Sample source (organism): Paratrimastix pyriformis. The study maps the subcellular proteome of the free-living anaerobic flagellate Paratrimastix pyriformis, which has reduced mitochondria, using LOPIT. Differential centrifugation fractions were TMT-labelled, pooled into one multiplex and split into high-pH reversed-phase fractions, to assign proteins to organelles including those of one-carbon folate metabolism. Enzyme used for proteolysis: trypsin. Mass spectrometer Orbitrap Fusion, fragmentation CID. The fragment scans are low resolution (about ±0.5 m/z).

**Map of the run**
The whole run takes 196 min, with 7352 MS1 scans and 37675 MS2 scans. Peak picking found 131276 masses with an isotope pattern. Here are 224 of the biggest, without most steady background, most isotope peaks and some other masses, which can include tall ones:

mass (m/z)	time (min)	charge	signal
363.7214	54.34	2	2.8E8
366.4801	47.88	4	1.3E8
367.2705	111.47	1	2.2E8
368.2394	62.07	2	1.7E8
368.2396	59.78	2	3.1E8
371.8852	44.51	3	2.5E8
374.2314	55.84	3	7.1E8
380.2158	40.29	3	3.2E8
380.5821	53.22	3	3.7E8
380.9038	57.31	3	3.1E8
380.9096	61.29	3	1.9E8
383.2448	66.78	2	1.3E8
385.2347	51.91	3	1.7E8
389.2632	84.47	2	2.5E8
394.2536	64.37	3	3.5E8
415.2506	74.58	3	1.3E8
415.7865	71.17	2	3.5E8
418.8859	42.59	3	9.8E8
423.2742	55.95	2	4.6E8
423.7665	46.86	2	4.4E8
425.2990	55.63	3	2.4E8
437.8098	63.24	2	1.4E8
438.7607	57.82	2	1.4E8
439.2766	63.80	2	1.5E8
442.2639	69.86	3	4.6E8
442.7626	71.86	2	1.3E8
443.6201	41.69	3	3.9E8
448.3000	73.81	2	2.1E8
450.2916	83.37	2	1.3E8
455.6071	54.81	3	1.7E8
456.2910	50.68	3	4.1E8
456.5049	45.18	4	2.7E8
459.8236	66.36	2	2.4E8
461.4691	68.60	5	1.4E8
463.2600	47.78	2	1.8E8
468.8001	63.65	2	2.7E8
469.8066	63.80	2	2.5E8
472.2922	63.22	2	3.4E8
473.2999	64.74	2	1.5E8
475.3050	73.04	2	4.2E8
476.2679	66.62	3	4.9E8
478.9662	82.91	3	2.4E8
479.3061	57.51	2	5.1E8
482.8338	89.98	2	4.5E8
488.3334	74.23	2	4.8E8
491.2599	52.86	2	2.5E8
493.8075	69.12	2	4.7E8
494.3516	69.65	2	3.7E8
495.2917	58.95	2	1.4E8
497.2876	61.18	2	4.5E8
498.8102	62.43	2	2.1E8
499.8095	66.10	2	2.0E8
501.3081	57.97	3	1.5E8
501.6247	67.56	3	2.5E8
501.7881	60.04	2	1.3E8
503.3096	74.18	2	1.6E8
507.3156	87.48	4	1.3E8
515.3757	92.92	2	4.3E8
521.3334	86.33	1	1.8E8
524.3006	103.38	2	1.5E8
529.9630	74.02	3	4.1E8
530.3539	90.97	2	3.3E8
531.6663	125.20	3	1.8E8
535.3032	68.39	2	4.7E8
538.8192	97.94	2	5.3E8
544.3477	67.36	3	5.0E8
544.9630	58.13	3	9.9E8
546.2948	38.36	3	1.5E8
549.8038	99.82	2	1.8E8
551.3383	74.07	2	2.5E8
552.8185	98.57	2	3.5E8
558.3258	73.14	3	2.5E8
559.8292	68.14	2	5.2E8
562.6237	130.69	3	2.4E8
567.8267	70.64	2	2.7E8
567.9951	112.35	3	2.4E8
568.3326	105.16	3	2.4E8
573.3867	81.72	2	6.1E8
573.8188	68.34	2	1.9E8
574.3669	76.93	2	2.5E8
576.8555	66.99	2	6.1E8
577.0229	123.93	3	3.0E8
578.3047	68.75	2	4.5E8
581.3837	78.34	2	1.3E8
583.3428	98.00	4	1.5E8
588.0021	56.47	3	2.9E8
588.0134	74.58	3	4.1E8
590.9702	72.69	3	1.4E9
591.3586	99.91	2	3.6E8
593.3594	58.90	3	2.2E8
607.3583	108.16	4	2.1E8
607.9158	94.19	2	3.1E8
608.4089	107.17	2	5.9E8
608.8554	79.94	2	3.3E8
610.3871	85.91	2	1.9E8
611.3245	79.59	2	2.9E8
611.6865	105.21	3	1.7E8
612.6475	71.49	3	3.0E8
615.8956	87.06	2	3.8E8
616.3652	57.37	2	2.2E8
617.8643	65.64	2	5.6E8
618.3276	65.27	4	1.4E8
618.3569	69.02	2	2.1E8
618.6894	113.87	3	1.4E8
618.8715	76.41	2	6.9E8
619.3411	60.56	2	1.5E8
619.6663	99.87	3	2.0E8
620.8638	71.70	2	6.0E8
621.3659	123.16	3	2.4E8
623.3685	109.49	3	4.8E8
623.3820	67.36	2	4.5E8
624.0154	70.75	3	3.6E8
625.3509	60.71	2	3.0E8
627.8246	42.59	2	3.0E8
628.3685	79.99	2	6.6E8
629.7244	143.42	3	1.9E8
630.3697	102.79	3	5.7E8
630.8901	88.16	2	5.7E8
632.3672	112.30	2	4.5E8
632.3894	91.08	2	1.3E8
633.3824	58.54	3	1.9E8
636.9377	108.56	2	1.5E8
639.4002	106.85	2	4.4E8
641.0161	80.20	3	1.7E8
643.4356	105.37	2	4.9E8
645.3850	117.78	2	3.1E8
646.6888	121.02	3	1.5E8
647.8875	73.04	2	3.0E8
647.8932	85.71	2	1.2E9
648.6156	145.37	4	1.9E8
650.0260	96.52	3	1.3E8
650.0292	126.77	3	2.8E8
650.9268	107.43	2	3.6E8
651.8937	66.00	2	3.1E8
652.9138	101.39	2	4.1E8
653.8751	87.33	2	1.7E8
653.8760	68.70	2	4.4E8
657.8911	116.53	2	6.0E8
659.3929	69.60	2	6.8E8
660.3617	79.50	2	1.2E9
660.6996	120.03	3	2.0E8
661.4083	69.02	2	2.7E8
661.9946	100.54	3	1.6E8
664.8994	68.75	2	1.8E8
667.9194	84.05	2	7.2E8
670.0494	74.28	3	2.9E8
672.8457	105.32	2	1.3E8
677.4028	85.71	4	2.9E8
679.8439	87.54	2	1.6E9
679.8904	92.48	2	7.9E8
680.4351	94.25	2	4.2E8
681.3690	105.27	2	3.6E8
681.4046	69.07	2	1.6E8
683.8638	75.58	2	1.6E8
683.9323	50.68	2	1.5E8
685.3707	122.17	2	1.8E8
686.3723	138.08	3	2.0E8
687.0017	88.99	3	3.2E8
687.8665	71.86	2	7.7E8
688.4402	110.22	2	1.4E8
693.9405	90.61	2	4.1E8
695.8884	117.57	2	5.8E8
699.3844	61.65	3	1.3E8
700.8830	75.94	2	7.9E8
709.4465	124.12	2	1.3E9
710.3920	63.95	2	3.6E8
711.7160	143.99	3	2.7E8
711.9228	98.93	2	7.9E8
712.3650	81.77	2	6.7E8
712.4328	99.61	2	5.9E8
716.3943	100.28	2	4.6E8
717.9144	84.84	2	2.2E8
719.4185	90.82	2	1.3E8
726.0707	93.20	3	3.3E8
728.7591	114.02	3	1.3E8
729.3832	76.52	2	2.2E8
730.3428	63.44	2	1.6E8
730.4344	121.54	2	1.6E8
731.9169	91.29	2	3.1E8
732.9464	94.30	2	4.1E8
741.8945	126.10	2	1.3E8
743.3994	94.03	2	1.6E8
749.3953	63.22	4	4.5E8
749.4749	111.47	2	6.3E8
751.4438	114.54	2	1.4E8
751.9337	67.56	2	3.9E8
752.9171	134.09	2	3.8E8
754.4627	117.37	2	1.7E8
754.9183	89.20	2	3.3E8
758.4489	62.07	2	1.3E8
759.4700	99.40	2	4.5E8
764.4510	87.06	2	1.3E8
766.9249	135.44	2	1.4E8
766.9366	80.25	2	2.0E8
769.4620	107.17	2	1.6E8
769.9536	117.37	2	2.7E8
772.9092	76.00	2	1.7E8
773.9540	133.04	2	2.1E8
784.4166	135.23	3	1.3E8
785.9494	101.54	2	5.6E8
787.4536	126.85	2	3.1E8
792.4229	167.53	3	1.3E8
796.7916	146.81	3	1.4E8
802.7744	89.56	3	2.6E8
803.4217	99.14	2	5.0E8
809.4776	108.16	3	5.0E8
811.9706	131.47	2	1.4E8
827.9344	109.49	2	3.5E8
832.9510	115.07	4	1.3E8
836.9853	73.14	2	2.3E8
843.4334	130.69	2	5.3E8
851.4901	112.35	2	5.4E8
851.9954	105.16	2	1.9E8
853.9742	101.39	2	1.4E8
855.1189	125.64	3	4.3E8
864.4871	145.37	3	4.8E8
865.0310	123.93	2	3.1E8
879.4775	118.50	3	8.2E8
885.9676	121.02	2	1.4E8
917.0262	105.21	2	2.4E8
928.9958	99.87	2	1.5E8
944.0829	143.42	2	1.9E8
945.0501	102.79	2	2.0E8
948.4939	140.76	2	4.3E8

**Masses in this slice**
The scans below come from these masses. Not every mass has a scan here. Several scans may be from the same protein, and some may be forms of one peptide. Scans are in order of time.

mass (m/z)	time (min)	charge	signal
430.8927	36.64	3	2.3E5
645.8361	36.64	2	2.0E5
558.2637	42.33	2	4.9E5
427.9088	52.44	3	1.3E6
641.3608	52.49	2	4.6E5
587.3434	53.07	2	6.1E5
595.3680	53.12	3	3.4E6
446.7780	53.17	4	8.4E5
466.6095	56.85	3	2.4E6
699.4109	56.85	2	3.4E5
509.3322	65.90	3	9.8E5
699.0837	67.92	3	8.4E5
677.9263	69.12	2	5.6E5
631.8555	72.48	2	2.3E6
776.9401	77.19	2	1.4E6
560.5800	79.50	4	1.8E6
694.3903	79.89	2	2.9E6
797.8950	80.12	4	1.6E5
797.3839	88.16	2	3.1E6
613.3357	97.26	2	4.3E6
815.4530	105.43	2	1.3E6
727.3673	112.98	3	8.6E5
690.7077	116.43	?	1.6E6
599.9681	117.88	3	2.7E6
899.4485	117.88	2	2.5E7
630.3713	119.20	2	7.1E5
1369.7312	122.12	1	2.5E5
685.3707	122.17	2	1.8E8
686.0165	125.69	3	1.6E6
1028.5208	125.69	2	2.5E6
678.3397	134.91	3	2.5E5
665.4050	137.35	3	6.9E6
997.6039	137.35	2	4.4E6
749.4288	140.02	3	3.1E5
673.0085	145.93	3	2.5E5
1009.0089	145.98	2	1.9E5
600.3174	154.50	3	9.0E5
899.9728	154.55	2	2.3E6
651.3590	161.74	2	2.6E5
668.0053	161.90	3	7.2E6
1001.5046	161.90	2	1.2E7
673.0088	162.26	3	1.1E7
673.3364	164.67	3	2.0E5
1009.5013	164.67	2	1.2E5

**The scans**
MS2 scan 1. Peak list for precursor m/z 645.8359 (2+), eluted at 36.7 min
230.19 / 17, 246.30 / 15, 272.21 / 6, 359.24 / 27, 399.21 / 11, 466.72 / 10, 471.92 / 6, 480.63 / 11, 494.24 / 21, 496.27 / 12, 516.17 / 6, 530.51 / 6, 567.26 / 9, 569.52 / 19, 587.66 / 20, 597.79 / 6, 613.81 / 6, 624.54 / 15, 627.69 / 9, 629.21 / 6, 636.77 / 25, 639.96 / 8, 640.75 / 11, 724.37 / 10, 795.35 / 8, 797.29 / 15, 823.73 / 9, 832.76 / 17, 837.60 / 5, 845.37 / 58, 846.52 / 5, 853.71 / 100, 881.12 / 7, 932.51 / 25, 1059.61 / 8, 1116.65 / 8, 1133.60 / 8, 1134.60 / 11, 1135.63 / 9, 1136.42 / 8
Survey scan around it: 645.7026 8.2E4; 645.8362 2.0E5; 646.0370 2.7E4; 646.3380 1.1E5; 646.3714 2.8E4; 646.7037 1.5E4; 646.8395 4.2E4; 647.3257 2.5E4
Possible peptides:
1) (tmt)-EHATEYVGR (confidence 99%)
Source protein: Succinylglutamate desuccinylase / Aspartoacylase family protein (PAPYR_6486, A0ABQ8UKW6)
Annotation: 359.24 [b1], 399.21 [b5^2], 466.72 [y8^2], 494.24 [y4], 496.27 [b2], 530.51 [b7^2], 567.26 [b3], 636.77 [precursor-H2O^2], 724.37 [y6], 795.35 [y7], 797.29 [b5], 932.51 [y8], 1059.61 [b7], 1116.65 [b8]

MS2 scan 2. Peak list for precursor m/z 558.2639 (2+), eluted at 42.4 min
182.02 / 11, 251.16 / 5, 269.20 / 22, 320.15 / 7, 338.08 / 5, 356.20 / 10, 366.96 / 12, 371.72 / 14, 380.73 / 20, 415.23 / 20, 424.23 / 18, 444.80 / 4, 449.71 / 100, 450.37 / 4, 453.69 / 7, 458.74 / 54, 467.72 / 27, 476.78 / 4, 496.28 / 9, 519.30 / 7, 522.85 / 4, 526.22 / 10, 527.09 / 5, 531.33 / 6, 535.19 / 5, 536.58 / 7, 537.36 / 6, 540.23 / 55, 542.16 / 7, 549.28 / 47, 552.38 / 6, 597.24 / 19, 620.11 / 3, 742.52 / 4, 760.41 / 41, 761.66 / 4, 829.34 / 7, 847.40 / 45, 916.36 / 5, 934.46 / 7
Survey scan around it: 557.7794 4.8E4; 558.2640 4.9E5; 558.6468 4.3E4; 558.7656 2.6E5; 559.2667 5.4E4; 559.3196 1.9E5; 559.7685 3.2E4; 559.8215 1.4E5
Possible peptides:
1) (tmt)-HETYSSY (confidence 99%)
Source protein: Histone H2B (PAPYR_3997, A0ABQ8UJD0)
Annotation: 182.02 [y1], 251.16 [y2-H2O], 269.20 [y2], 338.08 [y3-H2O], 356.20 [y3], 366.96 [b1], 380.73 [b4^2], 424.23 [b5^2], 467.72 [b6^2], 496.28 [b2], 519.30 [y4], 549.28 [precursor-H2O^2], 597.24 [b3], 620.11 [y5], 742.52 [b4-H2O], 760.41 [b4], 829.34 [b5-H2O], 847.40 [b5], 916.36 [b6-H2O], 934.46 [b6]

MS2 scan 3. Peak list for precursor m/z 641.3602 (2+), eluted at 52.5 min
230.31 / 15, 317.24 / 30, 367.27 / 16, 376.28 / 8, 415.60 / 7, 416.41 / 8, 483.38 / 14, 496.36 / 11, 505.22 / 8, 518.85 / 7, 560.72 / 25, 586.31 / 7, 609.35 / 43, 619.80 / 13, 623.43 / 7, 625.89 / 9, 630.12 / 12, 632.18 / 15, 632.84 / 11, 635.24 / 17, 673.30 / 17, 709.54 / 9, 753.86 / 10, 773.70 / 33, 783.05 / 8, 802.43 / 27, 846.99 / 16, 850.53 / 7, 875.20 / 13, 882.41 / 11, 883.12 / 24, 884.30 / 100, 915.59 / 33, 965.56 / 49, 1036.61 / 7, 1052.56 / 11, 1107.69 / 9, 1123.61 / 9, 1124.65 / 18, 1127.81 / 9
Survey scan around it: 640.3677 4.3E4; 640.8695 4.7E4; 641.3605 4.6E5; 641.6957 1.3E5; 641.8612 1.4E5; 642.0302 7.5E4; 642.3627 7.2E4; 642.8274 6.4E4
Possible peptides:
1) (tmt)-HLELQDAAR (confidence 99%)
Source protein: Uncharacterized protein (PAPYR_11747, A0ABQ8U8M4)
Annotation: 317.24 [y3], 367.27 [b1], 483.38 [b6^2], 518.85 [b7^2], 609.35 [b3], 673.30 [y6], 802.43 [y7], 850.53 [b5], 915.59 [y8], 965.56 [b6], 1036.61 [b7], 1107.69 [b8]

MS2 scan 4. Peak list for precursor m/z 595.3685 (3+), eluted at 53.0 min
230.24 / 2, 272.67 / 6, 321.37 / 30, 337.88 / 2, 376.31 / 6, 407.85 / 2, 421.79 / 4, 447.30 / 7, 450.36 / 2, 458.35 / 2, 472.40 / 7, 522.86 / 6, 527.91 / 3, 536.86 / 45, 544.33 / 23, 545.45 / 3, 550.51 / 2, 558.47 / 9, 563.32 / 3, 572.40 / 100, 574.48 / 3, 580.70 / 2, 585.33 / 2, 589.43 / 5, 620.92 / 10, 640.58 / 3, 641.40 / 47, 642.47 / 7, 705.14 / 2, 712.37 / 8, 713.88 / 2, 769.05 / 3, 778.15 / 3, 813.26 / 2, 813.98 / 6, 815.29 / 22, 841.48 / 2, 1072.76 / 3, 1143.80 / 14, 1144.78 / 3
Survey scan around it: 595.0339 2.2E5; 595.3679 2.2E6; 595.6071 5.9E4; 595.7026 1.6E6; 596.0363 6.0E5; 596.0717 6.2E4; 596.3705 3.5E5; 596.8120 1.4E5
Possible peptides:
1) (tmt)-K(tmt)SPATEAPPAK(tmt) (confidence 99%)
Source protein: Histone H2B (PAPYR_3997, A0ABQ8UJD0)
Annotation: 272.67 [y3^2], 321.37 [y4^2], 337.88 [b2^2], 376.31 [y1], 447.30 [y2], 527.91 [b6-H2O^2], 536.86 [b6^2], 544.33 [y3], 545.45 [y3 13C], 563.32 [b7-H2O^2], 572.40 [b7^2], 589.43 [precursor-H2O^3], 620.92 [b8^2], 641.40 [y4], 642.47 [y4 13C], 712.37 [y5], 841.48 [y6], 1072.76 [b6], 1143.80 [b7], 1144.78 [b7 13C]

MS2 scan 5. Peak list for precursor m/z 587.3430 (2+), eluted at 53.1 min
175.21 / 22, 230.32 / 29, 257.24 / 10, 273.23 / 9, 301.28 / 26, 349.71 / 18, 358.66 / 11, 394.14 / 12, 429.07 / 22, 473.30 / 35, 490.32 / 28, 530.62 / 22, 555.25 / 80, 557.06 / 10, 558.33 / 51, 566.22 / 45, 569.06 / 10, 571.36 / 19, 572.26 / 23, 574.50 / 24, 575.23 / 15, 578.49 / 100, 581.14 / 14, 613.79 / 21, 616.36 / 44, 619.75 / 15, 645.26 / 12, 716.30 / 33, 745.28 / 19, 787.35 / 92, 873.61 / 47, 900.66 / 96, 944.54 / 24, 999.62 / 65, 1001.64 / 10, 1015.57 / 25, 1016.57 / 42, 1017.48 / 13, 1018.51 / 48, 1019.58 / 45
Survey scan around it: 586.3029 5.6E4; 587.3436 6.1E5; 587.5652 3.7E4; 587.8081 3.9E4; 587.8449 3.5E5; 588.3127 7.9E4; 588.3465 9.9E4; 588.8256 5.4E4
Possible peptides:
1) (tmt)-AQESAALVR (confidence 99%)
Source protein: Succinylglutamate desuccinylase / Aspartoacylase family protein (PAPYR_6486, A0ABQ8UKW6)
Annotation: 175.21 [y1], 257.24 [y2-NH3], 273.23 [a1], 301.28 [b1], 558.33 [b3], 578.49 [precursor-H2O^2], 616.36 [y6], 645.26 [b4], 716.30 [b5], 745.28 [y7], 787.35 [b6], 873.61 [y8], 900.66 [b7], 999.62 [b8]

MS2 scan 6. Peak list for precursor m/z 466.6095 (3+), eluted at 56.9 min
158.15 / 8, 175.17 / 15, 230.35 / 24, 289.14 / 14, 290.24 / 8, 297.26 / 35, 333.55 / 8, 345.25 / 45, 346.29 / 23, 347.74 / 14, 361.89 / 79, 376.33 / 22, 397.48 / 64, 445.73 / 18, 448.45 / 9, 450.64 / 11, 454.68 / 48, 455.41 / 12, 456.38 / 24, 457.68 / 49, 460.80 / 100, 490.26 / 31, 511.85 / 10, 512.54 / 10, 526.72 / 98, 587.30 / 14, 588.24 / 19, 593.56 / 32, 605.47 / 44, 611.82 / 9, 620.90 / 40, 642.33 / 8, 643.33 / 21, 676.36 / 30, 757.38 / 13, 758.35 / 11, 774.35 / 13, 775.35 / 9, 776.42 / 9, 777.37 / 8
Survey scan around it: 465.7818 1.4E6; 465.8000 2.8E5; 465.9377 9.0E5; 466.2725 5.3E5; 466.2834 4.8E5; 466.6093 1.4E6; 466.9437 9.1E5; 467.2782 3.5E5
Possible peptides:
1) (tmt)-LLHEADNK(tmt) (confidence 90%)
Source protein: Uncharacterized protein (PAPYR_11747, A0ABQ8U8M4)
Annotation: 297.26 [b3^2], 361.89 [b4^2], 376.33 [y1], 397.48 [b5^2], 454.68 [b6^2], 456.38 [b2], 460.80 [precursor-H2O^3], 490.26 [y2], 511.85 [b7^2], 587.30 [y3-H2O], 593.56 [b3], 605.47 [y3], 676.36 [y4]

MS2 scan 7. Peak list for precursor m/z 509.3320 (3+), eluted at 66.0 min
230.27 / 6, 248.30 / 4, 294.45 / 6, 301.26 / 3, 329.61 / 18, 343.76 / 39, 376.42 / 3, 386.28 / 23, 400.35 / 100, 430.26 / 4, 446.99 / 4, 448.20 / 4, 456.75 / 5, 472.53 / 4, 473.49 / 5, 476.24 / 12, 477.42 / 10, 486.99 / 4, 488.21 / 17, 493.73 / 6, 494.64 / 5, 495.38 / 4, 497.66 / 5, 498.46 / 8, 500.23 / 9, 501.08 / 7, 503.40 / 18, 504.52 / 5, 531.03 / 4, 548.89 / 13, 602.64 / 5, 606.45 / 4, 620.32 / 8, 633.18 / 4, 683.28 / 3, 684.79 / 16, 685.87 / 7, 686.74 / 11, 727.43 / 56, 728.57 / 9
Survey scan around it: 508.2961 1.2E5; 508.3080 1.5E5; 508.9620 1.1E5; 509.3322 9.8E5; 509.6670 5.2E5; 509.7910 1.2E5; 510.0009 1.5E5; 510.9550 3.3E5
Possible peptides:
1) (tmt)-K(tmt)VIPVTPASR (confidence 95%)
Source protein: Uncharacterized protein (PAPYR_7266, A0ABQ8UIT2)
Annotation: 343.76 [b2^2], 400.35 [b3^2], 430.26 [y4], 498.46 [b5^2], 503.40 [precursor-H2O^3], 548.89 [b6^2], 686.74 [b2], 727.43 [y7], 728.57 [y7 13C]

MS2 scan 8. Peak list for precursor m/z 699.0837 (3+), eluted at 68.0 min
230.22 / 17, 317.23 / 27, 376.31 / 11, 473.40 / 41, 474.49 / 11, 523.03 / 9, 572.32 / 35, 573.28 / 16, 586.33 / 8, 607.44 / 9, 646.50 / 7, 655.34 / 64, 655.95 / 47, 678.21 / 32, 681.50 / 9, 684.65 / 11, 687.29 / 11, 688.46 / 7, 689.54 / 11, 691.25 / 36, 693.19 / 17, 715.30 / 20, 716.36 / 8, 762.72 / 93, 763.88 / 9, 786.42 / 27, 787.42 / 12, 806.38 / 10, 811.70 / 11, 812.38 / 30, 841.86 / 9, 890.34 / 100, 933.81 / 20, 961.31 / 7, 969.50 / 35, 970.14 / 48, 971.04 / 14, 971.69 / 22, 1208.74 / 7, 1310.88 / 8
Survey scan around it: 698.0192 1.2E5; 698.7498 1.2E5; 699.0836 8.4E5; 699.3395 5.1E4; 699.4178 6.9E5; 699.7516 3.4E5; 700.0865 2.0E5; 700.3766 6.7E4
Possible peptides:
1) (tmt)-SPATEAPPAK(tmt)DVPK(tmt) (confidence 99%)
Source protein: Histone H2B (PAPYR_3997, A0ABQ8UJD0)
Annotation: 317.23 [b1], 376.31 [y1], 473.40 [y2], 474.49 [y2 13C], 523.03 [y5^2], 572.32 [y3], 573.28 [y3 13C], 586.33 [b4], 646.50 [y8-H2O^2], 655.34 [y8^2], 687.29 [y4], 691.25 [y9^2], 693.19 [precursor-H2O^3], 715.30 [b5], 716.36 [b5 13C], 762.72 [b11^2], 786.42 [b6], 787.42 [b6 13C], 806.38 [y11^2], 812.38 [b12^2], 841.86 [y12^2], 890.34 [y13^2]

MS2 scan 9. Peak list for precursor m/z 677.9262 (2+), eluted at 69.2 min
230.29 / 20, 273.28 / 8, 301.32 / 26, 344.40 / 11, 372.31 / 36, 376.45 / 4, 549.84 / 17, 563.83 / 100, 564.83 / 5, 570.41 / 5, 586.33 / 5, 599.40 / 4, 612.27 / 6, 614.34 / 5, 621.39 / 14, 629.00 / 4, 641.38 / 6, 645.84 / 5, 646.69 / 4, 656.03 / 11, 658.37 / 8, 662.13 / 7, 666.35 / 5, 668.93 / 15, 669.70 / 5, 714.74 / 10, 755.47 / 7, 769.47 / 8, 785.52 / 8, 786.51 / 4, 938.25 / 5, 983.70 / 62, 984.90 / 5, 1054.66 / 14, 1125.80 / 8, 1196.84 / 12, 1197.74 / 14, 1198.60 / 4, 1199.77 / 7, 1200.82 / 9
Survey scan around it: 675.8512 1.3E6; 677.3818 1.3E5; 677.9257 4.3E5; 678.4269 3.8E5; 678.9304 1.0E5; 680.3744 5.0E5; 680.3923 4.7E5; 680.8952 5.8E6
Possible peptides:
1) (tmt)-AAPTAQK(tmt)PL (confidence 99%)
Source protein: UNC93-like protein MFSD11 (PAPYR_2705, A0ABQ8UNY1)
Annotation: 273.28 [a1], 301.32 [b1], 344.40 [a2], 372.31 [b2], 563.83 [b7^2], 570.41 [b4], 586.33 [y3], 641.38 [b5], 668.93 [precursor-H2O^2], 769.47 [b6], 785.52 [y5], 786.51 [y5 13C], 983.70 [y7], 984.90 [y7 13C], 1054.66 [y8]

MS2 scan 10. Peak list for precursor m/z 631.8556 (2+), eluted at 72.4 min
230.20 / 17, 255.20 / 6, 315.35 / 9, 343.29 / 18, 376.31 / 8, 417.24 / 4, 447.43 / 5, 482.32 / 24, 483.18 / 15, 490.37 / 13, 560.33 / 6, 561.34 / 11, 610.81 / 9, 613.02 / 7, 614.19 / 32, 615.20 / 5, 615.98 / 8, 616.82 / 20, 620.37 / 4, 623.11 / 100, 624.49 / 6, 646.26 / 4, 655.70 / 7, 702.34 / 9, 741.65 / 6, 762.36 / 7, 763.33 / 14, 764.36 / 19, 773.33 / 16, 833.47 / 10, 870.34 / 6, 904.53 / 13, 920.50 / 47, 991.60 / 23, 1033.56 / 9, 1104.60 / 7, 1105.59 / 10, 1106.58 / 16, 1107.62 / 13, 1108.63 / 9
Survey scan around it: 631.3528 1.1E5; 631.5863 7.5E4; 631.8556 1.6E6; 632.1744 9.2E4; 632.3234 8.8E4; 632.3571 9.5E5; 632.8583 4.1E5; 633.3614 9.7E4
Possible peptides:
1) (tmt)-LFASNAASPR (confidence 99%)
Source protein: Coagulation factor 5/8 type protein (PAPYR_6079, A0ABQ8UG62)
Annotation: 255.20 [y2-NH3], 315.35 [a1], 343.29 [b1], 490.37 [b2], 561.34 [b3], 620.37 [a4], 623.11 [precursor-H2O^2], 702.34 [y7], 762.36 [b5], 773.33 [y8], 833.47 [b6], 904.53 [b7], 920.50 [y9], 991.60 [b8]

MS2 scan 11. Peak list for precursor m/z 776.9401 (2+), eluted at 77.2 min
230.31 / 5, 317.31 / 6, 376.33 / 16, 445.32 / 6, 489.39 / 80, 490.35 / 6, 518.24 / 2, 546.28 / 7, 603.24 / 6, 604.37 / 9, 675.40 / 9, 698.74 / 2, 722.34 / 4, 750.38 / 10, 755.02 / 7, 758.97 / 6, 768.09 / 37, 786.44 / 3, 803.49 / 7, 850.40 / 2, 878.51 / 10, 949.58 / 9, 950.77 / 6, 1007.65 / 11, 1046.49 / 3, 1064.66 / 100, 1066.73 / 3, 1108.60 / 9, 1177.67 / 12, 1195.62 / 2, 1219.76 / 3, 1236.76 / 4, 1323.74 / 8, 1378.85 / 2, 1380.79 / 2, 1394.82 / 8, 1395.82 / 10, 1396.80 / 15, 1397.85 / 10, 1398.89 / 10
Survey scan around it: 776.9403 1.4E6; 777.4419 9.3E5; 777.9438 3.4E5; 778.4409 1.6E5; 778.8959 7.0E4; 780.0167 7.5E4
Possible peptides:
1) (tmt)-SQTGFQADIK(tmt) (confidence 99%)
Source protein: Histone deacetylase 6 (PAPYR_5615, A0ABQ8UL33)
Annotation: 317.31 [b1], 376.33 [y1], 445.32 [b2], 489.39 [y2], 490.35 [y2 13C], 518.24 [a3], 546.28 [b3], 603.24 [b4], 604.37 [y3], 675.40 [y4], 722.34 [a5], 750.38 [b5], 768.09 [precursor-H2O^2], 786.44 [y5-NH3], 803.49 [y5], 878.51 [b6], 949.58 [b7], 1007.65 [y7], 1046.49 [b8-H2O], 1064.66 [b8], 1108.60 [y8], 1177.67 [b9], 1219.76 [y9-NH3], 1236.76 [y9]

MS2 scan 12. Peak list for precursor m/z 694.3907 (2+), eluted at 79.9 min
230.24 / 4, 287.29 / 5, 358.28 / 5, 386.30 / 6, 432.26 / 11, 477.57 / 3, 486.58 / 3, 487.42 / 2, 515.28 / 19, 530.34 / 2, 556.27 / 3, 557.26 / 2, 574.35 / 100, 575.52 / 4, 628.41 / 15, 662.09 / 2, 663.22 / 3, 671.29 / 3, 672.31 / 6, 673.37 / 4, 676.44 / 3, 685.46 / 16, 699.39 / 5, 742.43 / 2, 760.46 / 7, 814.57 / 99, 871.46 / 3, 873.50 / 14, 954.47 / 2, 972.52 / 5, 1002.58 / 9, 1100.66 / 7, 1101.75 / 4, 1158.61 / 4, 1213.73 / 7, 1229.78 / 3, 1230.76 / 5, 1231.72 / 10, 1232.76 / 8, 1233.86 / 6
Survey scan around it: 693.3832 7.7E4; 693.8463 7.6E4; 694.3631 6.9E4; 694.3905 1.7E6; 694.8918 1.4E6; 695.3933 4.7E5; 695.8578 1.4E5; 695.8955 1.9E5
Possible peptides:
1) (tmt)-GVELADGTQLR (confidence 99%)
Source protein: FAD-binding protein (PAPYR_5063, A0ABQ8UIF5)
Annotation: 287.29 [b1], 358.28 [a2], 386.30 [b2], 515.28 [b3], 556.27 [y5-H2O], 574.35 [y5], 575.52 [y5 13C], 628.41 [b4], 672.31 [y6-NH3], 685.46 [precursor-H2O^2], 699.39 [b5], 742.43 [y7-H2O], 760.46 [y7], 814.57 [b6], 871.46 [b7], 873.50 [y8], 954.47 [b8-H2O], 972.52 [b8], 1002.58 [y9], 1100.66 [b9], 1213.73 [b10]

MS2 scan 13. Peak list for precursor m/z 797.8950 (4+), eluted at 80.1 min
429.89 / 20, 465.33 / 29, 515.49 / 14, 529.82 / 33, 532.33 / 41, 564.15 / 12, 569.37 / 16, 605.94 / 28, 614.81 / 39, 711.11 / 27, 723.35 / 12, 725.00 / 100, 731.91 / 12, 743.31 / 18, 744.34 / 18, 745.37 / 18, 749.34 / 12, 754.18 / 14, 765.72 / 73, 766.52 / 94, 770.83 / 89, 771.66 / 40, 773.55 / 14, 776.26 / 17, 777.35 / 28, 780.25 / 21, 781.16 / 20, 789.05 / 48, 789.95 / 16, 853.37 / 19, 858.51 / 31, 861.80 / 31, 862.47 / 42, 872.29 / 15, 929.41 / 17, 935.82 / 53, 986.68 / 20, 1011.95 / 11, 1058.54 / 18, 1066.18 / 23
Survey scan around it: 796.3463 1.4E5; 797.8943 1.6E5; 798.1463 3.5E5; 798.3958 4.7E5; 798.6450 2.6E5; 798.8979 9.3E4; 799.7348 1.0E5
Possible peptides:
1) (tmt)-EQEELAEC(cam)TFQPQVNQRPQTAAATGR (confidence 90%)
Source protein: Uncharacterized protein (PAPYR_11747, A0ABQ8U8M4)
Annotation: 532.33 [y15^3], 749.34 [y14^2], 754.18 [y20^3], 858.51 [b5], 861.80 [y16^2], 872.29 [y9], 929.41 [b6], 935.82 [y17^2], 1058.54 [b7], 1066.18 [y19^2]

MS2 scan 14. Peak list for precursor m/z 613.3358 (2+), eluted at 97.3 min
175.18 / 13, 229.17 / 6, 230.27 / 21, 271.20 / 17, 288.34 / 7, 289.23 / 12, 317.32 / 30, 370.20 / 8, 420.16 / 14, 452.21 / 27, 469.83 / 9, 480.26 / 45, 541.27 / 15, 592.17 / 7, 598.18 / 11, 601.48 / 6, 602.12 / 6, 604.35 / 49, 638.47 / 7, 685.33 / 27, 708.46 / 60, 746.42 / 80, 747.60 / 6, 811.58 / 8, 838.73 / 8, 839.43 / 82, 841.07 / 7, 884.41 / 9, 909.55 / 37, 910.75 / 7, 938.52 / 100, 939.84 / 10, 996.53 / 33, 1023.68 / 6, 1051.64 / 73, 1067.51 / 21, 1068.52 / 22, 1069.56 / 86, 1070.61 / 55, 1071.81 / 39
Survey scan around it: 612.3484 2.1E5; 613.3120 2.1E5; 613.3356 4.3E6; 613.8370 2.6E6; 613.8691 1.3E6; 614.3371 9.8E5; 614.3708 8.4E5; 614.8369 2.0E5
Possible peptides:
1) (tmt)-SYPMMVLR (confidence 99%)
Source protein: Succinylglutamate desuccinylase / Aspartoacylase family protein (PAPYR_6486, A0ABQ8UKW6)
Annotation: 175.18 [y1], 271.20 [y2-NH3], 288.34 [y2], 289.23 [a1], 317.32 [b1], 370.20 [y3-NH3], 452.21 [a2], 480.26 [b2], 604.35 [precursor-H2O^2], 708.46 [b4], 746.42 [y6], 747.60 [y6 13C], 811.58 [a5], 839.43 [b5], 909.55 [y7], 910.75 [y7 13C], 938.52 [b6], 1023.68 [a7], 1051.64 [b7]

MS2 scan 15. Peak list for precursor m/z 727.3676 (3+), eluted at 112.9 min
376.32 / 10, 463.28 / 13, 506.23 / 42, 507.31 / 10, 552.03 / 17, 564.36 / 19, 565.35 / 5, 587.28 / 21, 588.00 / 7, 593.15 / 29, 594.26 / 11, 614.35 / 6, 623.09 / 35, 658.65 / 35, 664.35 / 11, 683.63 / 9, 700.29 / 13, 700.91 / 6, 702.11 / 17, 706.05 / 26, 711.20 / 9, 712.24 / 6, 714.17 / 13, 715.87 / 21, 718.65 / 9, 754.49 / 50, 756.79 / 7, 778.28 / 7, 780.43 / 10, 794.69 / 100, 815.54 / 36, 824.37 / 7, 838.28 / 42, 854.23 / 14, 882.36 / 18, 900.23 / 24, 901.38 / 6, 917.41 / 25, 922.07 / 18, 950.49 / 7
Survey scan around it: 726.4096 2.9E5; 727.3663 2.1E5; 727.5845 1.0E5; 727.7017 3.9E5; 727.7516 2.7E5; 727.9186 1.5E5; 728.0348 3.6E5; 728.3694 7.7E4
Possible peptides:
1) (tmt)-AVDVPDYLAAASNASPSM(ox)R (confidence 90%)
Source protein: Mercury methyltransferase HgcAB (PAPYR_7512, A0ABQ8UI74)
Annotation: 506.23 [y4], 507.31 [y4 13C], 587.28 [b9^2 or y12-H2O^2], 593.15 [y5], 594.26 [y5 13C], 614.35 [b4], 623.09 [b10^2], 658.65 [b11^2], 664.35 [y6], 702.11 [b12^2], 778.28 [y7], 794.69 [b14^2], 824.37 [y16-H2O^2], 838.28 [b15^2]

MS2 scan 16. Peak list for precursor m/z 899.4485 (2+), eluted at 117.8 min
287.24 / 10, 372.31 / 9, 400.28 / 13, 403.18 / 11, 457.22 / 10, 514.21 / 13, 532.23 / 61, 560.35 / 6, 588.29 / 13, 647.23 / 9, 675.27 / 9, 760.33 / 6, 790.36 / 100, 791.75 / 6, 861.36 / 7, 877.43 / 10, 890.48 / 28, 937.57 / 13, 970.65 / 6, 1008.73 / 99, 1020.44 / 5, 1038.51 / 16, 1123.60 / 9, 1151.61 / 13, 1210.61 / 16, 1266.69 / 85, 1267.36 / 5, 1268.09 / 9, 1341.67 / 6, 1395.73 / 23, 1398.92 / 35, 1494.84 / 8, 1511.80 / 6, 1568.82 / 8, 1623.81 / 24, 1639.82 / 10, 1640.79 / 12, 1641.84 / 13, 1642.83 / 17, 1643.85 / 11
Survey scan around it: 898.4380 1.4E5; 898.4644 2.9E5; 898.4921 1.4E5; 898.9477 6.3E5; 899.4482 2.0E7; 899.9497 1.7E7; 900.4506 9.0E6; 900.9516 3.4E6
Possible peptides:
1) (tmt)-GIGMSDFTIDEVER (confidence 99%)
Source protein: Arf GTPase activating protein (PAPYR_2276, A0ABQ8UPZ7)
Annotation: 287.24 [b1], 372.31 [a2], 400.28 [b2], 403.18 [y3], 457.22 [b3], 514.21 [y4-H2O], 532.23 [y4], 560.35 [a4], 588.29 [b4], 647.23 [y5], 675.27 [b5], 760.33 [y6], 790.36 [b6], 861.36 [y7], 890.48 [precursor-H2O^2], 937.57 [b7], 1008.73 [y8], 1020.44 [b8-H2O], 1038.51 [b8], 1123.60 [y9], 1151.61 [b9], 1210.61 [y10], 1266.69 [b10], 1341.67 [y11], 1395.73 [b11], 1494.84 [b12], 1511.80 [y13], 1623.81 [b13]

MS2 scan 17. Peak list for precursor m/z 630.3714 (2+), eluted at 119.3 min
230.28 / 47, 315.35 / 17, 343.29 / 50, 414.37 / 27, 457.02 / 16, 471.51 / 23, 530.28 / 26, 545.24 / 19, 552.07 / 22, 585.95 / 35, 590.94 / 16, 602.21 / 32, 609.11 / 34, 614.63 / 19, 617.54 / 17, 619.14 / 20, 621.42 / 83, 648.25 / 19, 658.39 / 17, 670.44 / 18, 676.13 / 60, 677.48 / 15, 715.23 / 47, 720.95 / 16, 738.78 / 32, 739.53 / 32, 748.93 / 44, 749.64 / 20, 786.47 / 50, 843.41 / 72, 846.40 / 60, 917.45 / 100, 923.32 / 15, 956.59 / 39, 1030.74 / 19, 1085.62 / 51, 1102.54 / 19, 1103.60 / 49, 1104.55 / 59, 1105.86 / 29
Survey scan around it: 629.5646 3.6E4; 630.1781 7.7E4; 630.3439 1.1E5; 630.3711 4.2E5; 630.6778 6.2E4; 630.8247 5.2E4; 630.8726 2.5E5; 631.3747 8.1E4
Possible peptides:
1) (tmt)-LAGMLAGLER (confidence 99%)
Source protein: FAD-binding protein (PAPYR_5063, A0ABQ8UIF5)
Annotation: 315.35 [a1], 343.29 [b1], 414.37 [b2], 471.51 [b3], 545.24 [y5], 602.21 [b4], 621.42 [precursor-H2O^2], 658.39 [y6], 786.47 [b6], 843.41 [b7], 846.40 [y8], 917.45 [y9], 956.59 [b8], 1085.62 [b9]

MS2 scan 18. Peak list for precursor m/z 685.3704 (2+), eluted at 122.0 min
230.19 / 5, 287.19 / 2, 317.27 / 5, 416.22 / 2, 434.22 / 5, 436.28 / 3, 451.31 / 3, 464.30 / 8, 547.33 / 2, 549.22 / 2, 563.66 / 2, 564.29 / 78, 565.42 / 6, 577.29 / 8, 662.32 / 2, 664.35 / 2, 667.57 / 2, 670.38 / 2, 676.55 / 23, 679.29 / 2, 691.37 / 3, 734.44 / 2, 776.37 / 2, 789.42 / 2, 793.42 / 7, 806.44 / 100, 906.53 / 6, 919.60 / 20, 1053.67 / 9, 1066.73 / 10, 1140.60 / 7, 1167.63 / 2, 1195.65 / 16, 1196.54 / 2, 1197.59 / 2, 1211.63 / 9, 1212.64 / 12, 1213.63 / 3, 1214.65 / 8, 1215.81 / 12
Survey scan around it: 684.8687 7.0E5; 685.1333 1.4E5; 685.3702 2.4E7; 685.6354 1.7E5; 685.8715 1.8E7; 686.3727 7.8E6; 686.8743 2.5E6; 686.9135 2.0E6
Possible peptides:
1) (tmt)-SFINDIFER (confidence 99%)
Source protein: Histone H2B (PAPYR_3997, A0ABQ8UJD0)
Annotation: 287.19 [y2-NH3], 317.27 [b1], 434.22 [y3-NH3], 436.28 [a2], 451.31 [y3], 464.30 [b2], 547.33 [y4-NH3], 564.29 [y4], 565.42 [y4 13C], 577.29 [b3], 662.32 [y5-NH3], 676.55 [precursor-H2O^2], 691.37 [b4], 776.37 [y6-NH3], 789.42 [b5-NH3], 793.42 [y6], 806.44 [b5], 906.53 [y7], 919.60 [b6], 1053.67 [y8], 1066.73 [b7], 1195.65 [b8], 1196.54 [b8 13C]

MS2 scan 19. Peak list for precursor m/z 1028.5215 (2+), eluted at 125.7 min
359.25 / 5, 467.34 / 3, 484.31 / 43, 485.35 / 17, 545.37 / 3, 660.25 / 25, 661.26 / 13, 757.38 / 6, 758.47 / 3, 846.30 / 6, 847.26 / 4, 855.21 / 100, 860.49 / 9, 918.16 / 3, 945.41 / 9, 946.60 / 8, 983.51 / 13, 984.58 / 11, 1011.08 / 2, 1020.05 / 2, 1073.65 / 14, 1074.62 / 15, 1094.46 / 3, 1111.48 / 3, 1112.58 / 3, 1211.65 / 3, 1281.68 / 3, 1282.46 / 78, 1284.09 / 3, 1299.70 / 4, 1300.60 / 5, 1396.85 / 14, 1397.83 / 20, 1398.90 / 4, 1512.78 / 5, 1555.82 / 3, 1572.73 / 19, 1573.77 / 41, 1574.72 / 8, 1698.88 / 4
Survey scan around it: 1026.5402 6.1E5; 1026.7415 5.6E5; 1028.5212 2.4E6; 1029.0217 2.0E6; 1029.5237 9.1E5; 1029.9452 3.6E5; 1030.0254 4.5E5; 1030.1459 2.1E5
Possible peptides:
1) (tmt)-EWDWVQPEGTDPIVR (confidence 99%)
Source protein: Uncharacterized protein (PAPYR_7266, A0ABQ8UIT2)
Annotation: 359.25 [b1], 467.34 [y4-NH3], 484.31 [y4], 485.35 [y4 13C], 545.37 [b2], 660.25 [b3], 661.26 [b3 13C], 757.38 [y7], 758.47 [y7 13C], 846.30 [b4], 945.41 [b5], 983.51 [y9], 1073.65 [b6], 1094.46 [y10-NH3], 1111.48 [y10], 1281.68 [b8-H2O], 1299.70 [b8], 1396.85 [y12], 1555.82 [b11-NH3], 1572.73 [b11]

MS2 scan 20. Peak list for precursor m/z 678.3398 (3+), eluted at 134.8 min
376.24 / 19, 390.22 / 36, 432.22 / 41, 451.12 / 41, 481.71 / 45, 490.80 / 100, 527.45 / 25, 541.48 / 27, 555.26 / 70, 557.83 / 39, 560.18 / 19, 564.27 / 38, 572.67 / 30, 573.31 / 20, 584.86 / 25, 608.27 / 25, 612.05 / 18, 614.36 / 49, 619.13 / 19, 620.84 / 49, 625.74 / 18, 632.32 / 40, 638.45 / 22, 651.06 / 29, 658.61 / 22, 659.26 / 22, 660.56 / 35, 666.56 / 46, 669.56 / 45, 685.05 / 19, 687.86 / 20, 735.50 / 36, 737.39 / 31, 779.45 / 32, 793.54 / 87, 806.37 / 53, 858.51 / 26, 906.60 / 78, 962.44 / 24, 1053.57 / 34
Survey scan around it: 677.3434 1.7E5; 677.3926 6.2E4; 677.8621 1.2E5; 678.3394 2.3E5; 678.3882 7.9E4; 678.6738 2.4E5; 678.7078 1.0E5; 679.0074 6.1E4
Relative to scan 18, the neutral mass is about 663.27 Da heavier. Recurring here: that scan's y3, y7 and y8.
Possible peptides:
1) (tmt)-AM(ox)AIM(ox)NSFINDIFER (confidence 99%)
Source protein: Histone H2B (PAPYR_3997, A0ABQ8UJD0)
Annotation: 451.12 [y3], 490.80 [b7^2], 527.45 [y8^2], 564.27 [y4 or b8^2], 612.05 [b9-H2O^2], 620.84 [b9^2], 632.32 [b4], 735.50 [b11^2], 779.45 [b5], 793.54 [y6 or y13^2], 906.60 [y7], 962.44 [b7-H2O], 1053.57 [y8]

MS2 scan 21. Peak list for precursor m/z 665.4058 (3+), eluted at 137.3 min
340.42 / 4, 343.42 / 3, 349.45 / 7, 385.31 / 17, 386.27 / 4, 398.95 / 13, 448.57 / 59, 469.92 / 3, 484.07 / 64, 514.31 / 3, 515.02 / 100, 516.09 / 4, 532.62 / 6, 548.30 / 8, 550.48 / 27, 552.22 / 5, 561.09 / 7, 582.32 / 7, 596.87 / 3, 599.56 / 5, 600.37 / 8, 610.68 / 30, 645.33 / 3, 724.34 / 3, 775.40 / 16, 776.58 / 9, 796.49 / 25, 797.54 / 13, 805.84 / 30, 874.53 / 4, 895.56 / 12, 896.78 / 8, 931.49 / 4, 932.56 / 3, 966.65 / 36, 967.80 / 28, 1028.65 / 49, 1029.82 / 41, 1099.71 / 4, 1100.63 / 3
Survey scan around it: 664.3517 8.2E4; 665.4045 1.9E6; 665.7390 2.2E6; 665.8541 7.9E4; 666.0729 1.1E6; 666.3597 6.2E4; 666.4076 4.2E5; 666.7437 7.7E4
Possible peptides:
1) (tmt)-IIGSPVVAPGVINYPLR (confidence 99%)
Source protein: Succinylglutamate desuccinylase / Aspartoacylase family protein (PAPYR_6486, A0ABQ8UKW6)
Annotation: 385.31 [y3], 386.27 [y3 13C], 398.95 [b6^2], 484.07 [b8^2], 515.02 [y9^2], 548.30 [y4], 550.48 [y10^2], 582.32 [b4-H2O], 600.37 [b4], 610.68 [b11^2], 645.33 [y5-NH3], 775.40 [y6], 776.58 [y6 13C], 796.49 [b6], 797.54 [b6 13C], 805.84 [b14^2], 874.53 [y7], 895.56 [b7], 931.49 [y8], 966.65 [b8], 1028.65 [y9], 1099.71 [y10], 1100.63 [y10 13C]

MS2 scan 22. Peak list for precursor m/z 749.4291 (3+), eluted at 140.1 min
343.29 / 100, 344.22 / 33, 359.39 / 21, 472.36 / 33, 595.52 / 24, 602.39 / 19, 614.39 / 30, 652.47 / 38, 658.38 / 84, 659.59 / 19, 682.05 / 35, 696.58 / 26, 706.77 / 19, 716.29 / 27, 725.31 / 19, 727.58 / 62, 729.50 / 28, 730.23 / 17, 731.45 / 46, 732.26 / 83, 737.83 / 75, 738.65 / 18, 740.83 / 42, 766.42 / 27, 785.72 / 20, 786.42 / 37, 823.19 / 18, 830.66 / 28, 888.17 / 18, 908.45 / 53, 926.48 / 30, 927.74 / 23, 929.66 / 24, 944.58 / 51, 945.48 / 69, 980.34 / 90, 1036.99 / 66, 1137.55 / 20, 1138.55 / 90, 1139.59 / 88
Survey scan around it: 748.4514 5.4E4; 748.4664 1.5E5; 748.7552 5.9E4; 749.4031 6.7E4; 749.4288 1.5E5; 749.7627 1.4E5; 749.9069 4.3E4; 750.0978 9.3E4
Possible peptides:
1) (tmt)-TAIVIGSGFGGLNTAGELALR (confidence 99%)
Source protein: FAD-binding protein (PAPYR_5063, A0ABQ8UIF5)
Annotation: 359.39 [y3], 472.36 [y4], 595.52 [b11^2], 614.39 [b4], 658.38 [y6], 727.58 [b5], 729.50 [y7], 732.26 [y15^2], 830.66 [y8], 888.17 [b17^2], 944.58 [y9], 980.34 [b19^2], 1036.99 [b20^2]

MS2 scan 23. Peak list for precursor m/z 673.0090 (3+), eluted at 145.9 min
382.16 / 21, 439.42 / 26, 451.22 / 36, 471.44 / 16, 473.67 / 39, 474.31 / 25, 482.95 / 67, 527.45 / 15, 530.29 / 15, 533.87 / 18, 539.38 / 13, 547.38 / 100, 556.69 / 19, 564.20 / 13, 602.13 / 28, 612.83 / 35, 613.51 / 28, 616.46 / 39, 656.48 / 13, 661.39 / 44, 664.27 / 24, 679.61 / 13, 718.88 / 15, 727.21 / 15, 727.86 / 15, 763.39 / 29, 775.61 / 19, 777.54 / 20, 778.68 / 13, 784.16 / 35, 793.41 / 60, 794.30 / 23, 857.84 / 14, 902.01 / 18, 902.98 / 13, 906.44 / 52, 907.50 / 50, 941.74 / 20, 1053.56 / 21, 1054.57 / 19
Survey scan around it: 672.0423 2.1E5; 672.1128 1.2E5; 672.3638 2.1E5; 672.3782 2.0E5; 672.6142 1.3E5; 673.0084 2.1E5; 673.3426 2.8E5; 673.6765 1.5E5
Relative to scan 20, this peptide measures about 15.99 Da lighter. Shared peaks include that scan's y3, y7, y8 and y8^2. Shifted by that mass, divided by the ion's charge: scan 20's b4 to 616.46, b5 to 763.39, b7^2 to 482.95, b9^2 to 612.83, b11^2 to 727.21.
Possible peptides:
1) (tmt)-AMAIM(ox)NSFINDIFER (confidence 95%)
2) (tmt)-AM(ox)AIMNSFINDIFER (confidence 5%)
Same sequence; the site is what is uncertain.
Source protein: Histone H2B (PAPYR_3997, A0ABQ8UJD0)
Annotation (first sequence): 439.42 [b6^2], 451.22 [y3], 473.67 [b7-H2O^2], 482.95 [b7^2], 527.45 [y8^2], 564.20 [y4], 612.83 [b9^2], 616.46 [b4], 727.21 [b11^2], 763.39 [b5], 784.16 [b12^2], 793.41 [y6], 794.30 [y6 13C], 906.44 [y7], 1053.56 [y8]

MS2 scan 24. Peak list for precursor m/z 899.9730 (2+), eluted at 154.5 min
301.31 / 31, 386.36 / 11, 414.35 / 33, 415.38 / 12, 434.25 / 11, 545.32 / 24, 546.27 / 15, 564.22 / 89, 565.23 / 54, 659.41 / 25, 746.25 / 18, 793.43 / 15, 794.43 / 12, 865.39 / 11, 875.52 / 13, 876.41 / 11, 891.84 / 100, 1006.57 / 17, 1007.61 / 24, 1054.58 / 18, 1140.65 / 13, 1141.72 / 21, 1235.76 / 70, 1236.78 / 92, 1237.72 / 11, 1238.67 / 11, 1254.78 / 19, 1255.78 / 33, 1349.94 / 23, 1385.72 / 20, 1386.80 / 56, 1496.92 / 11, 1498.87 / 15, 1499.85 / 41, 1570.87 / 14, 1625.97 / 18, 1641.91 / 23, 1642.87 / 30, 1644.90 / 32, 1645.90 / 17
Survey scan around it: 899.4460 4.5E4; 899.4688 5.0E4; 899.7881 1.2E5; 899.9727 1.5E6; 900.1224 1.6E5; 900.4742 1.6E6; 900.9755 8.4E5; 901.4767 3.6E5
Relative to scan 18, the neutral mass is about 429.21 Da heavier. Recurring here: scan 18's y4 and y6. Moved by the same mass: that scan's b1 to 746.25 (b5 here), b3 to 1006.57 (b7 here), b5 to 1235.76 (b9 here).
Possible peptides:
1) (tmt)-AIMNSFINDIFER (confidence 99%)
Source protein: Histone H2B (PAPYR_3997, A0ABQ8UJD0)
Annotation: 301.31 [b1], 386.36 [a2], 414.35 [b2], 415.38 [b2 13C], 434.25 [y3-NH3], 545.32 [b3], 564.22 [y4], 659.41 [b4], 746.25 [b5], 793.43 [y6], 875.52 [b6-H2O], 891.84 [precursor-NH3^2], 1006.57 [b7], 1140.65 [y9], 1235.76 [b9], 1254.78 [y10], 1385.72 [y11], 1498.87 [y12]

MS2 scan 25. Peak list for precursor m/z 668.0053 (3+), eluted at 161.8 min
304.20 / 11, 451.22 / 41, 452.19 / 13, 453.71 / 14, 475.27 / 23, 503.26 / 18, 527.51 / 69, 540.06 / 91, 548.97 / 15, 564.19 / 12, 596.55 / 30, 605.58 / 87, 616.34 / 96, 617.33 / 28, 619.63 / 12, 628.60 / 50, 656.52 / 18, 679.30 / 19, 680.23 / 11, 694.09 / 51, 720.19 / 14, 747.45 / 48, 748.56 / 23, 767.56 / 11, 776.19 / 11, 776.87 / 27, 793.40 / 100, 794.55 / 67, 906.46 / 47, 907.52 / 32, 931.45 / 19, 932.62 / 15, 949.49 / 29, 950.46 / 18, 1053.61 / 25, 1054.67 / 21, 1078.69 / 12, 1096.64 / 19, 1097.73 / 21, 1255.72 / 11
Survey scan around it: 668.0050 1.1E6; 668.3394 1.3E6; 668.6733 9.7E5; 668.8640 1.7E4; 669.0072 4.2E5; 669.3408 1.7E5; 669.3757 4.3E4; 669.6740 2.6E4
Against scan 23, this peptide measures about 15.01 Da lighter. Recurring here: scan 23's b4, y3, y4, y6, y7, y8 and y8^2. Shifted by that mass, divided by the ion's charge: that scan's b9^2 to 605.58, b11^2 to 720.19.
Possible peptides:
1) (tmt)-AMAIMN(deam)SFINDIFER (confidence 95%)
Source protein: Histone H2B (PAPYR_3997, A0ABQ8UJD0)
Annotation: 304.20 [y2], 451.22 [y3], 452.19 [y3 13C], 453.71 [y7^2], 475.27 [a3 or b7^2], 503.26 [b3], 527.51 [y8^2], 540.06 [b8-H2O^2], 548.97 [b8^2], 564.19 [y4], 596.55 [b9-H2O^2], 605.58 [b9^2], 616.34 [b4], 617.33 [b4 13C], 628.60 [y10^2], 679.30 [y5], 680.23 [y5 13C], 694.09 [y11^2], 720.19 [b11^2], 747.45 [b5], 748.56 [b5 13C], 767.56 [b12-H2O^2], 776.87 [b12^2 or y13-H2O^2], 793.40 [y6], 794.55 [y6 13C], 906.46 [y7], 907.52 [y7 13C], 931.45 [b7-H2O], 949.49 [b7], 950.46 [b7 13C], 1053.61 [y8], 1096.64 [b8], 1255.72 [y10]

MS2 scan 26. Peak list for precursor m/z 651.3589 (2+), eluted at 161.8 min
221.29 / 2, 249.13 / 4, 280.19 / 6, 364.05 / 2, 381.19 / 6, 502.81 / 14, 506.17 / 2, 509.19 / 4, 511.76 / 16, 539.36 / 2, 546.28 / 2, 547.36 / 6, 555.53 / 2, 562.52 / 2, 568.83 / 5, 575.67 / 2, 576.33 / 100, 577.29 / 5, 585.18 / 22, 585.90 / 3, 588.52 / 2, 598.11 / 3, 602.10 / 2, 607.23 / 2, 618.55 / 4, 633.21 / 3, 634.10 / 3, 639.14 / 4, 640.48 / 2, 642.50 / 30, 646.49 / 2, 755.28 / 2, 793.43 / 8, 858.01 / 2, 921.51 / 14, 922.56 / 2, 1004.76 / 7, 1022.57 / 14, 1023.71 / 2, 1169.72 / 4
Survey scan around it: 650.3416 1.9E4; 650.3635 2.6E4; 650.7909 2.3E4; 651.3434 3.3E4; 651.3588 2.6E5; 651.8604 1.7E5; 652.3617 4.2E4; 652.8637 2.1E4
Possible peptides:
1) (tmt)-IGFVFQTFN (confidence 99%)
Source protein: ABC transporter H family member 2 (PAPYR_9321, A0ABQ8UCT6)
Annotation: 280.19 [y2], 381.19 [y3], 509.19 [y4], 547.36 [b3], 642.50 [precursor-H2O^2], 646.49 [b4], 793.43 [b5], 921.51 [b6], 922.56 [b6 13C], 1022.57 [b7], 1023.71 [b7 13C], 1169.72 [b8]

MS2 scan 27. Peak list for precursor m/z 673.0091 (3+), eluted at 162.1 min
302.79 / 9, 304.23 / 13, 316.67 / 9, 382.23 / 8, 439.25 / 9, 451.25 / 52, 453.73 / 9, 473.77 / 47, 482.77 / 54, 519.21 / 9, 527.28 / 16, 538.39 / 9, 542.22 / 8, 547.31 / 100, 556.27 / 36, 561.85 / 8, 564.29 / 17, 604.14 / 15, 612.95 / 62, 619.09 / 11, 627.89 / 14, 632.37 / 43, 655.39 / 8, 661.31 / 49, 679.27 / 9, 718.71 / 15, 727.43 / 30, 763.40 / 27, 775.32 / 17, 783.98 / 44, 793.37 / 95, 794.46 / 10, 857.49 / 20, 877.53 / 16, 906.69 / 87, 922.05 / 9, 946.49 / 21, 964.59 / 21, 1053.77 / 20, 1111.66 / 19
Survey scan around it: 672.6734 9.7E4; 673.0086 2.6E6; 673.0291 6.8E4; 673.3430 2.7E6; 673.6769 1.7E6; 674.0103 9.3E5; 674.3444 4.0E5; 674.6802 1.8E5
Same precursor as scan 23, but 16 min later. A modification may sit on another residue here, which would move the fragments between the two sites. The peaks in common include scan 23's b11^2, b12^2, y3, y4, y6, y7, y8 and y8^2.
Possible peptides:
1) (tmt)-AM(ox)AIMNSFINDIFER (confidence 99%)
Source protein: Histone H2B (PAPYR_3997, A0ABQ8UJD0)
Annotation: 304.23 [y2], 451.25 [y3], 453.73 [y7^2], 473.77 [b7-H2O^2], 482.77 [b7^2], 519.21 [b3], 527.28 [y8^2], 547.31 [b8-H2O^2 or y4-NH3], 556.27 [b8^2], 561.85 [y9-H2O^2], 564.29 [y4], 604.14 [b9-H2O^2], 612.95 [b9^2], 619.09 [y10-H2O^2], 627.89 [y10^2], 632.37 [b4], 679.27 [y5], 727.43 [b11^2], 763.40 [b5], 783.98 [b12^2], 793.37 [y6], 794.46 [y6 13C], 857.49 [b13^2], 877.53 [b6], 906.69 [y7], 922.05 [b14^2], 946.49 [b7-H2O], 964.59 [b7], 1053.77 [y8], 1111.66 [b8]

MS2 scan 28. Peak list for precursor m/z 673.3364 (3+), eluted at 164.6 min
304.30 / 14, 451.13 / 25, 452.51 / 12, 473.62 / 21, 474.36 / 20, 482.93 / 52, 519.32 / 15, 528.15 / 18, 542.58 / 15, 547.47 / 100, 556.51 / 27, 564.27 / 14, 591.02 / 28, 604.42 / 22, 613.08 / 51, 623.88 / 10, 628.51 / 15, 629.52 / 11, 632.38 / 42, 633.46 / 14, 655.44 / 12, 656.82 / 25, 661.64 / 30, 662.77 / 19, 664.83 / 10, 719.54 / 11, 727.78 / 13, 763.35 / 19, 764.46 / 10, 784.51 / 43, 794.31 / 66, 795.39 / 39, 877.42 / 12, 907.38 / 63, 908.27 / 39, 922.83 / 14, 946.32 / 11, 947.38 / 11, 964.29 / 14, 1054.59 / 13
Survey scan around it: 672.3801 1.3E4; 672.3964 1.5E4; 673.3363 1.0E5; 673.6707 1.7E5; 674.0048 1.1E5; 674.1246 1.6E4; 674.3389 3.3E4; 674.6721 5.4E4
Relative to scan 27, this peptide measures about 0.98 Da heavier. Recurring here: scan 27's b6, b7, b7^2, b8^2, b9^2, b11^2, y3 and y4.
Possible peptides:
1) (tmt)-AM(ox)AIMNSFIN(deam)DIFER (confidence 95%)
Source protein: Histone H2B (PAPYR_3997, A0ABQ8UJD0)
Annotation: 451.13 [y3], 482.93 [b7^2], 519.32 [b3], 528.15 [y8^2], 547.47 [b8-H2O^2], 556.51 [b8^2], 564.27 [y4], 613.08 [b9^2], 628.51 [y10^2], 632.38 [b4], 633.46 [b4 13C], 727.78 [b11^2], 763.35 [b5], 764.46 [b5 13C], 784.51 [b12^2], 794.31 [y6], 795.39 [y6 13C], 877.42 [b6], 907.38 [y7], 908.27 [y7 13C], 964.29 [b7], 1054.59 [y8]

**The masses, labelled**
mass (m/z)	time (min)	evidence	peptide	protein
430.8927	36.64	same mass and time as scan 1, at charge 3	(tmt)-EHATEYVGR	Succinylglutamate desuccinylase / Aspartoacylase family protein (A0ABQ8UKW6)
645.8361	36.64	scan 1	(tmt)-EHATEYVGR	Succinylglutamate desuccinylase / Aspartoacylase family protein (A0ABQ8UKW6)
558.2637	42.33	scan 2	(tmt)-HETYSSY	Histone H2B (A0ABQ8UJD0)
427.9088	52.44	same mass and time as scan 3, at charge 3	(tmt)-HLELQDAAR	Uncharacterized protein (A0ABQ8U8M4)
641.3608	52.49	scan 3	(tmt)-HLELQDAAR	Uncharacterized protein (A0ABQ8U8M4)
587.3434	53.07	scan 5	(tmt)-AQESAALVR	Succinylglutamate desuccinylase / Aspartoacylase family protein (A0ABQ8UKW6)
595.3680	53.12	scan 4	(tmt)-K(tmt)SPATEAPPAK(tmt)	Histone H2B (A0ABQ8UJD0)
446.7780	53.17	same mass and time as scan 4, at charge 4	(tmt)-K(tmt)SPATEAPPAK(tmt)	Histone H2B (A0ABQ8UJD0)
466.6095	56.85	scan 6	(tmt)-LLHEADNK(tmt)	Uncharacterized protein (A0ABQ8U8M4)
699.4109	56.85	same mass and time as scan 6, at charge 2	(tmt)-LLHEADNK(tmt)	Uncharacterized protein (A0ABQ8U8M4)
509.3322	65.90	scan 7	(tmt)-K(tmt)VIPVTPASR	Uncharacterized protein (A0ABQ8UIT2)
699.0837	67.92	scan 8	(tmt)-SPATEAPPAK(tmt)DVPK(tmt)	Histone H2B (A0ABQ8UJD0)
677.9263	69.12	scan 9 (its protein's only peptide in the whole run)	(tmt)-AAPTAQK(tmt)PL	UNC93-like protein MFSD11 (A0ABQ8UNY1) (rests on one peptide)
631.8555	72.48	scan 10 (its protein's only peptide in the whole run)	(tmt)-LFASNAASPR	Coagulation factor 5/8 type protein (A0ABQ8UG62) (rests on one peptide)
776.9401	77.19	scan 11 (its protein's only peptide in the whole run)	(tmt)-SQTGFQADIK(tmt)	Histone deacetylase 6 (A0ABQ8UL33) (rests on one peptide)
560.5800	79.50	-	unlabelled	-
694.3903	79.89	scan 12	(tmt)-GVELADGTQLR	FAD-binding protein (A0ABQ8UIF5)
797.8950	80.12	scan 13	(tmt)-EQEELAEC(cam)TFQPQVNQRPQTAAATGR	Uncharacterized protein (A0ABQ8U8M4)
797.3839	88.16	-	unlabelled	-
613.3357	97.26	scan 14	(tmt)-SYPMMVLR	Succinylglutamate desuccinylase / Aspartoacylase family protein (A0ABQ8UKW6)
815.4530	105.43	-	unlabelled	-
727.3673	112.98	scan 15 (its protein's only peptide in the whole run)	(tmt)-AVDVPDYLAAASNASPSM(ox)R	Mercury methyltransferase HgcAB (A0ABQ8UI74) (rests on one peptide)
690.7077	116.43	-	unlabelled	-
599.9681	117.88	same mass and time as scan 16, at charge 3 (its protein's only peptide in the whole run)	(tmt)-GIGMSDFTIDEVER	Arf GTPase activating protein (A0ABQ8UPZ7) (rests on one peptide)
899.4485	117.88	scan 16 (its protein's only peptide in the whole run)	(tmt)-GIGMSDFTIDEVER	Arf GTPase activating protein (A0ABQ8UPZ7) (rests on one peptide)
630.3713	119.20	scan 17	(tmt)-LAGMLAGLER	FAD-binding protein (A0ABQ8UIF5)
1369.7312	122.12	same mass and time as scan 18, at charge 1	(tmt)-SFINDIFER	Histone H2B (A0ABQ8UJD0)
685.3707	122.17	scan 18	(tmt)-SFINDIFER	Histone H2B (A0ABQ8UJD0)
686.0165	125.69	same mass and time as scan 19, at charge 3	(tmt)-EWDWVQPEGTDPIVR	Uncharacterized protein (A0ABQ8UIT2)
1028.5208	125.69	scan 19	(tmt)-EWDWVQPEGTDPIVR	Uncharacterized protein (A0ABQ8UIT2)
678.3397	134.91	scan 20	(tmt)-AM(ox)AIM(ox)NSFINDIFER	Histone H2B (A0ABQ8UJD0)
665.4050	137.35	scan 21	(tmt)-IIGSPVVAPGVINYPLR	Succinylglutamate desuccinylase / Aspartoacylase family protein (A0ABQ8UKW6)
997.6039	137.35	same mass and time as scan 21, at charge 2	(tmt)-IIGSPVVAPGVINYPLR	Succinylglutamate desuccinylase / Aspartoacylase family protein (A0ABQ8UKW6)
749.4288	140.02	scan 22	(tmt)-TAIVIGSGFGGLNTAGELALR	FAD-binding protein (A0ABQ8UIF5)
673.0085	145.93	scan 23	(tmt)-AMAIM(ox)NSFINDIFER (site uncertain)	Histone H2B (A0ABQ8UJD0)
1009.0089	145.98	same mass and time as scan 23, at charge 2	(tmt)-AMAIM(ox)NSFINDIFER (site uncertain)	Histone H2B (A0ABQ8UJD0)
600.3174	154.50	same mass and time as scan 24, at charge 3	(tmt)-AIMNSFINDIFER	Histone H2B (A0ABQ8UJD0)
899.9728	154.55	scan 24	(tmt)-AIMNSFINDIFER	Histone H2B (A0ABQ8UJD0)
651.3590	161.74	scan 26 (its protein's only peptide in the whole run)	(tmt)-IGFVFQTFN	ABC transporter H family member 2 (A0ABQ8UCT6) (rests on one peptide)
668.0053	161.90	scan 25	(tmt)-AMAIMN(deam)SFINDIFER	Histone H2B (A0ABQ8UJD0)
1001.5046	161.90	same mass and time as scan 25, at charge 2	(tmt)-AMAIMN(deam)SFINDIFER	Histone H2B (A0ABQ8UJD0)
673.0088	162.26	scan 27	(tmt)-AM(ox)AIMNSFINDIFER	Histone H2B (A0ABQ8UJD0)
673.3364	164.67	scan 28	(tmt)-AM(ox)AIMNSFIN(deam)DIFER	Histone H2B (A0ABQ8UJD0)
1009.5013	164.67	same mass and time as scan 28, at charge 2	(tmt)-AM(ox)AIMNSFIN(deam)DIFER	Histone H2B (A0ABQ8UJD0)

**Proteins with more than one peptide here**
- Scans 1, 5, 14 and 21: 4 peptides of Succinylglutamate desuccinylase / Aspartoacylase family protein (PAPYR_6486, A0ABQ8UKW6). These scans cover residues 64-71, 105-113, 150-158 and 243-259 of its 319 residues.
- Scans 2, 4, 8, 18, 20, 23, 24, 25, 27 and 28: 6 peptides of Histone H2B (PAPYR_3997, A0ABQ8UJD0). These scans cover residues 9-23, 36-42 and 60-74 of its 127 residues.
- Scans 3, 6 and 13: 3 peptides of Uncharacterized protein (PAPYR_11747, A0ABQ8U8M4). These scans cover residues 85-110, 118-125 and 430-438 of its 597 residues.
- Scans 7 and 19: 2 peptides of Uncharacterized protein (PAPYR_7266, A0ABQ8UIT2). These scans cover residues 54-63 and 135-149 of its 1011 residues.
- Scans 12, 17 and 22: 3 peptides of FAD-binding protein (PAPYR_5063, A0ABQ8UIF5). These scans cover residues 6-26, 266-276 and 438-447 of its 552 residues.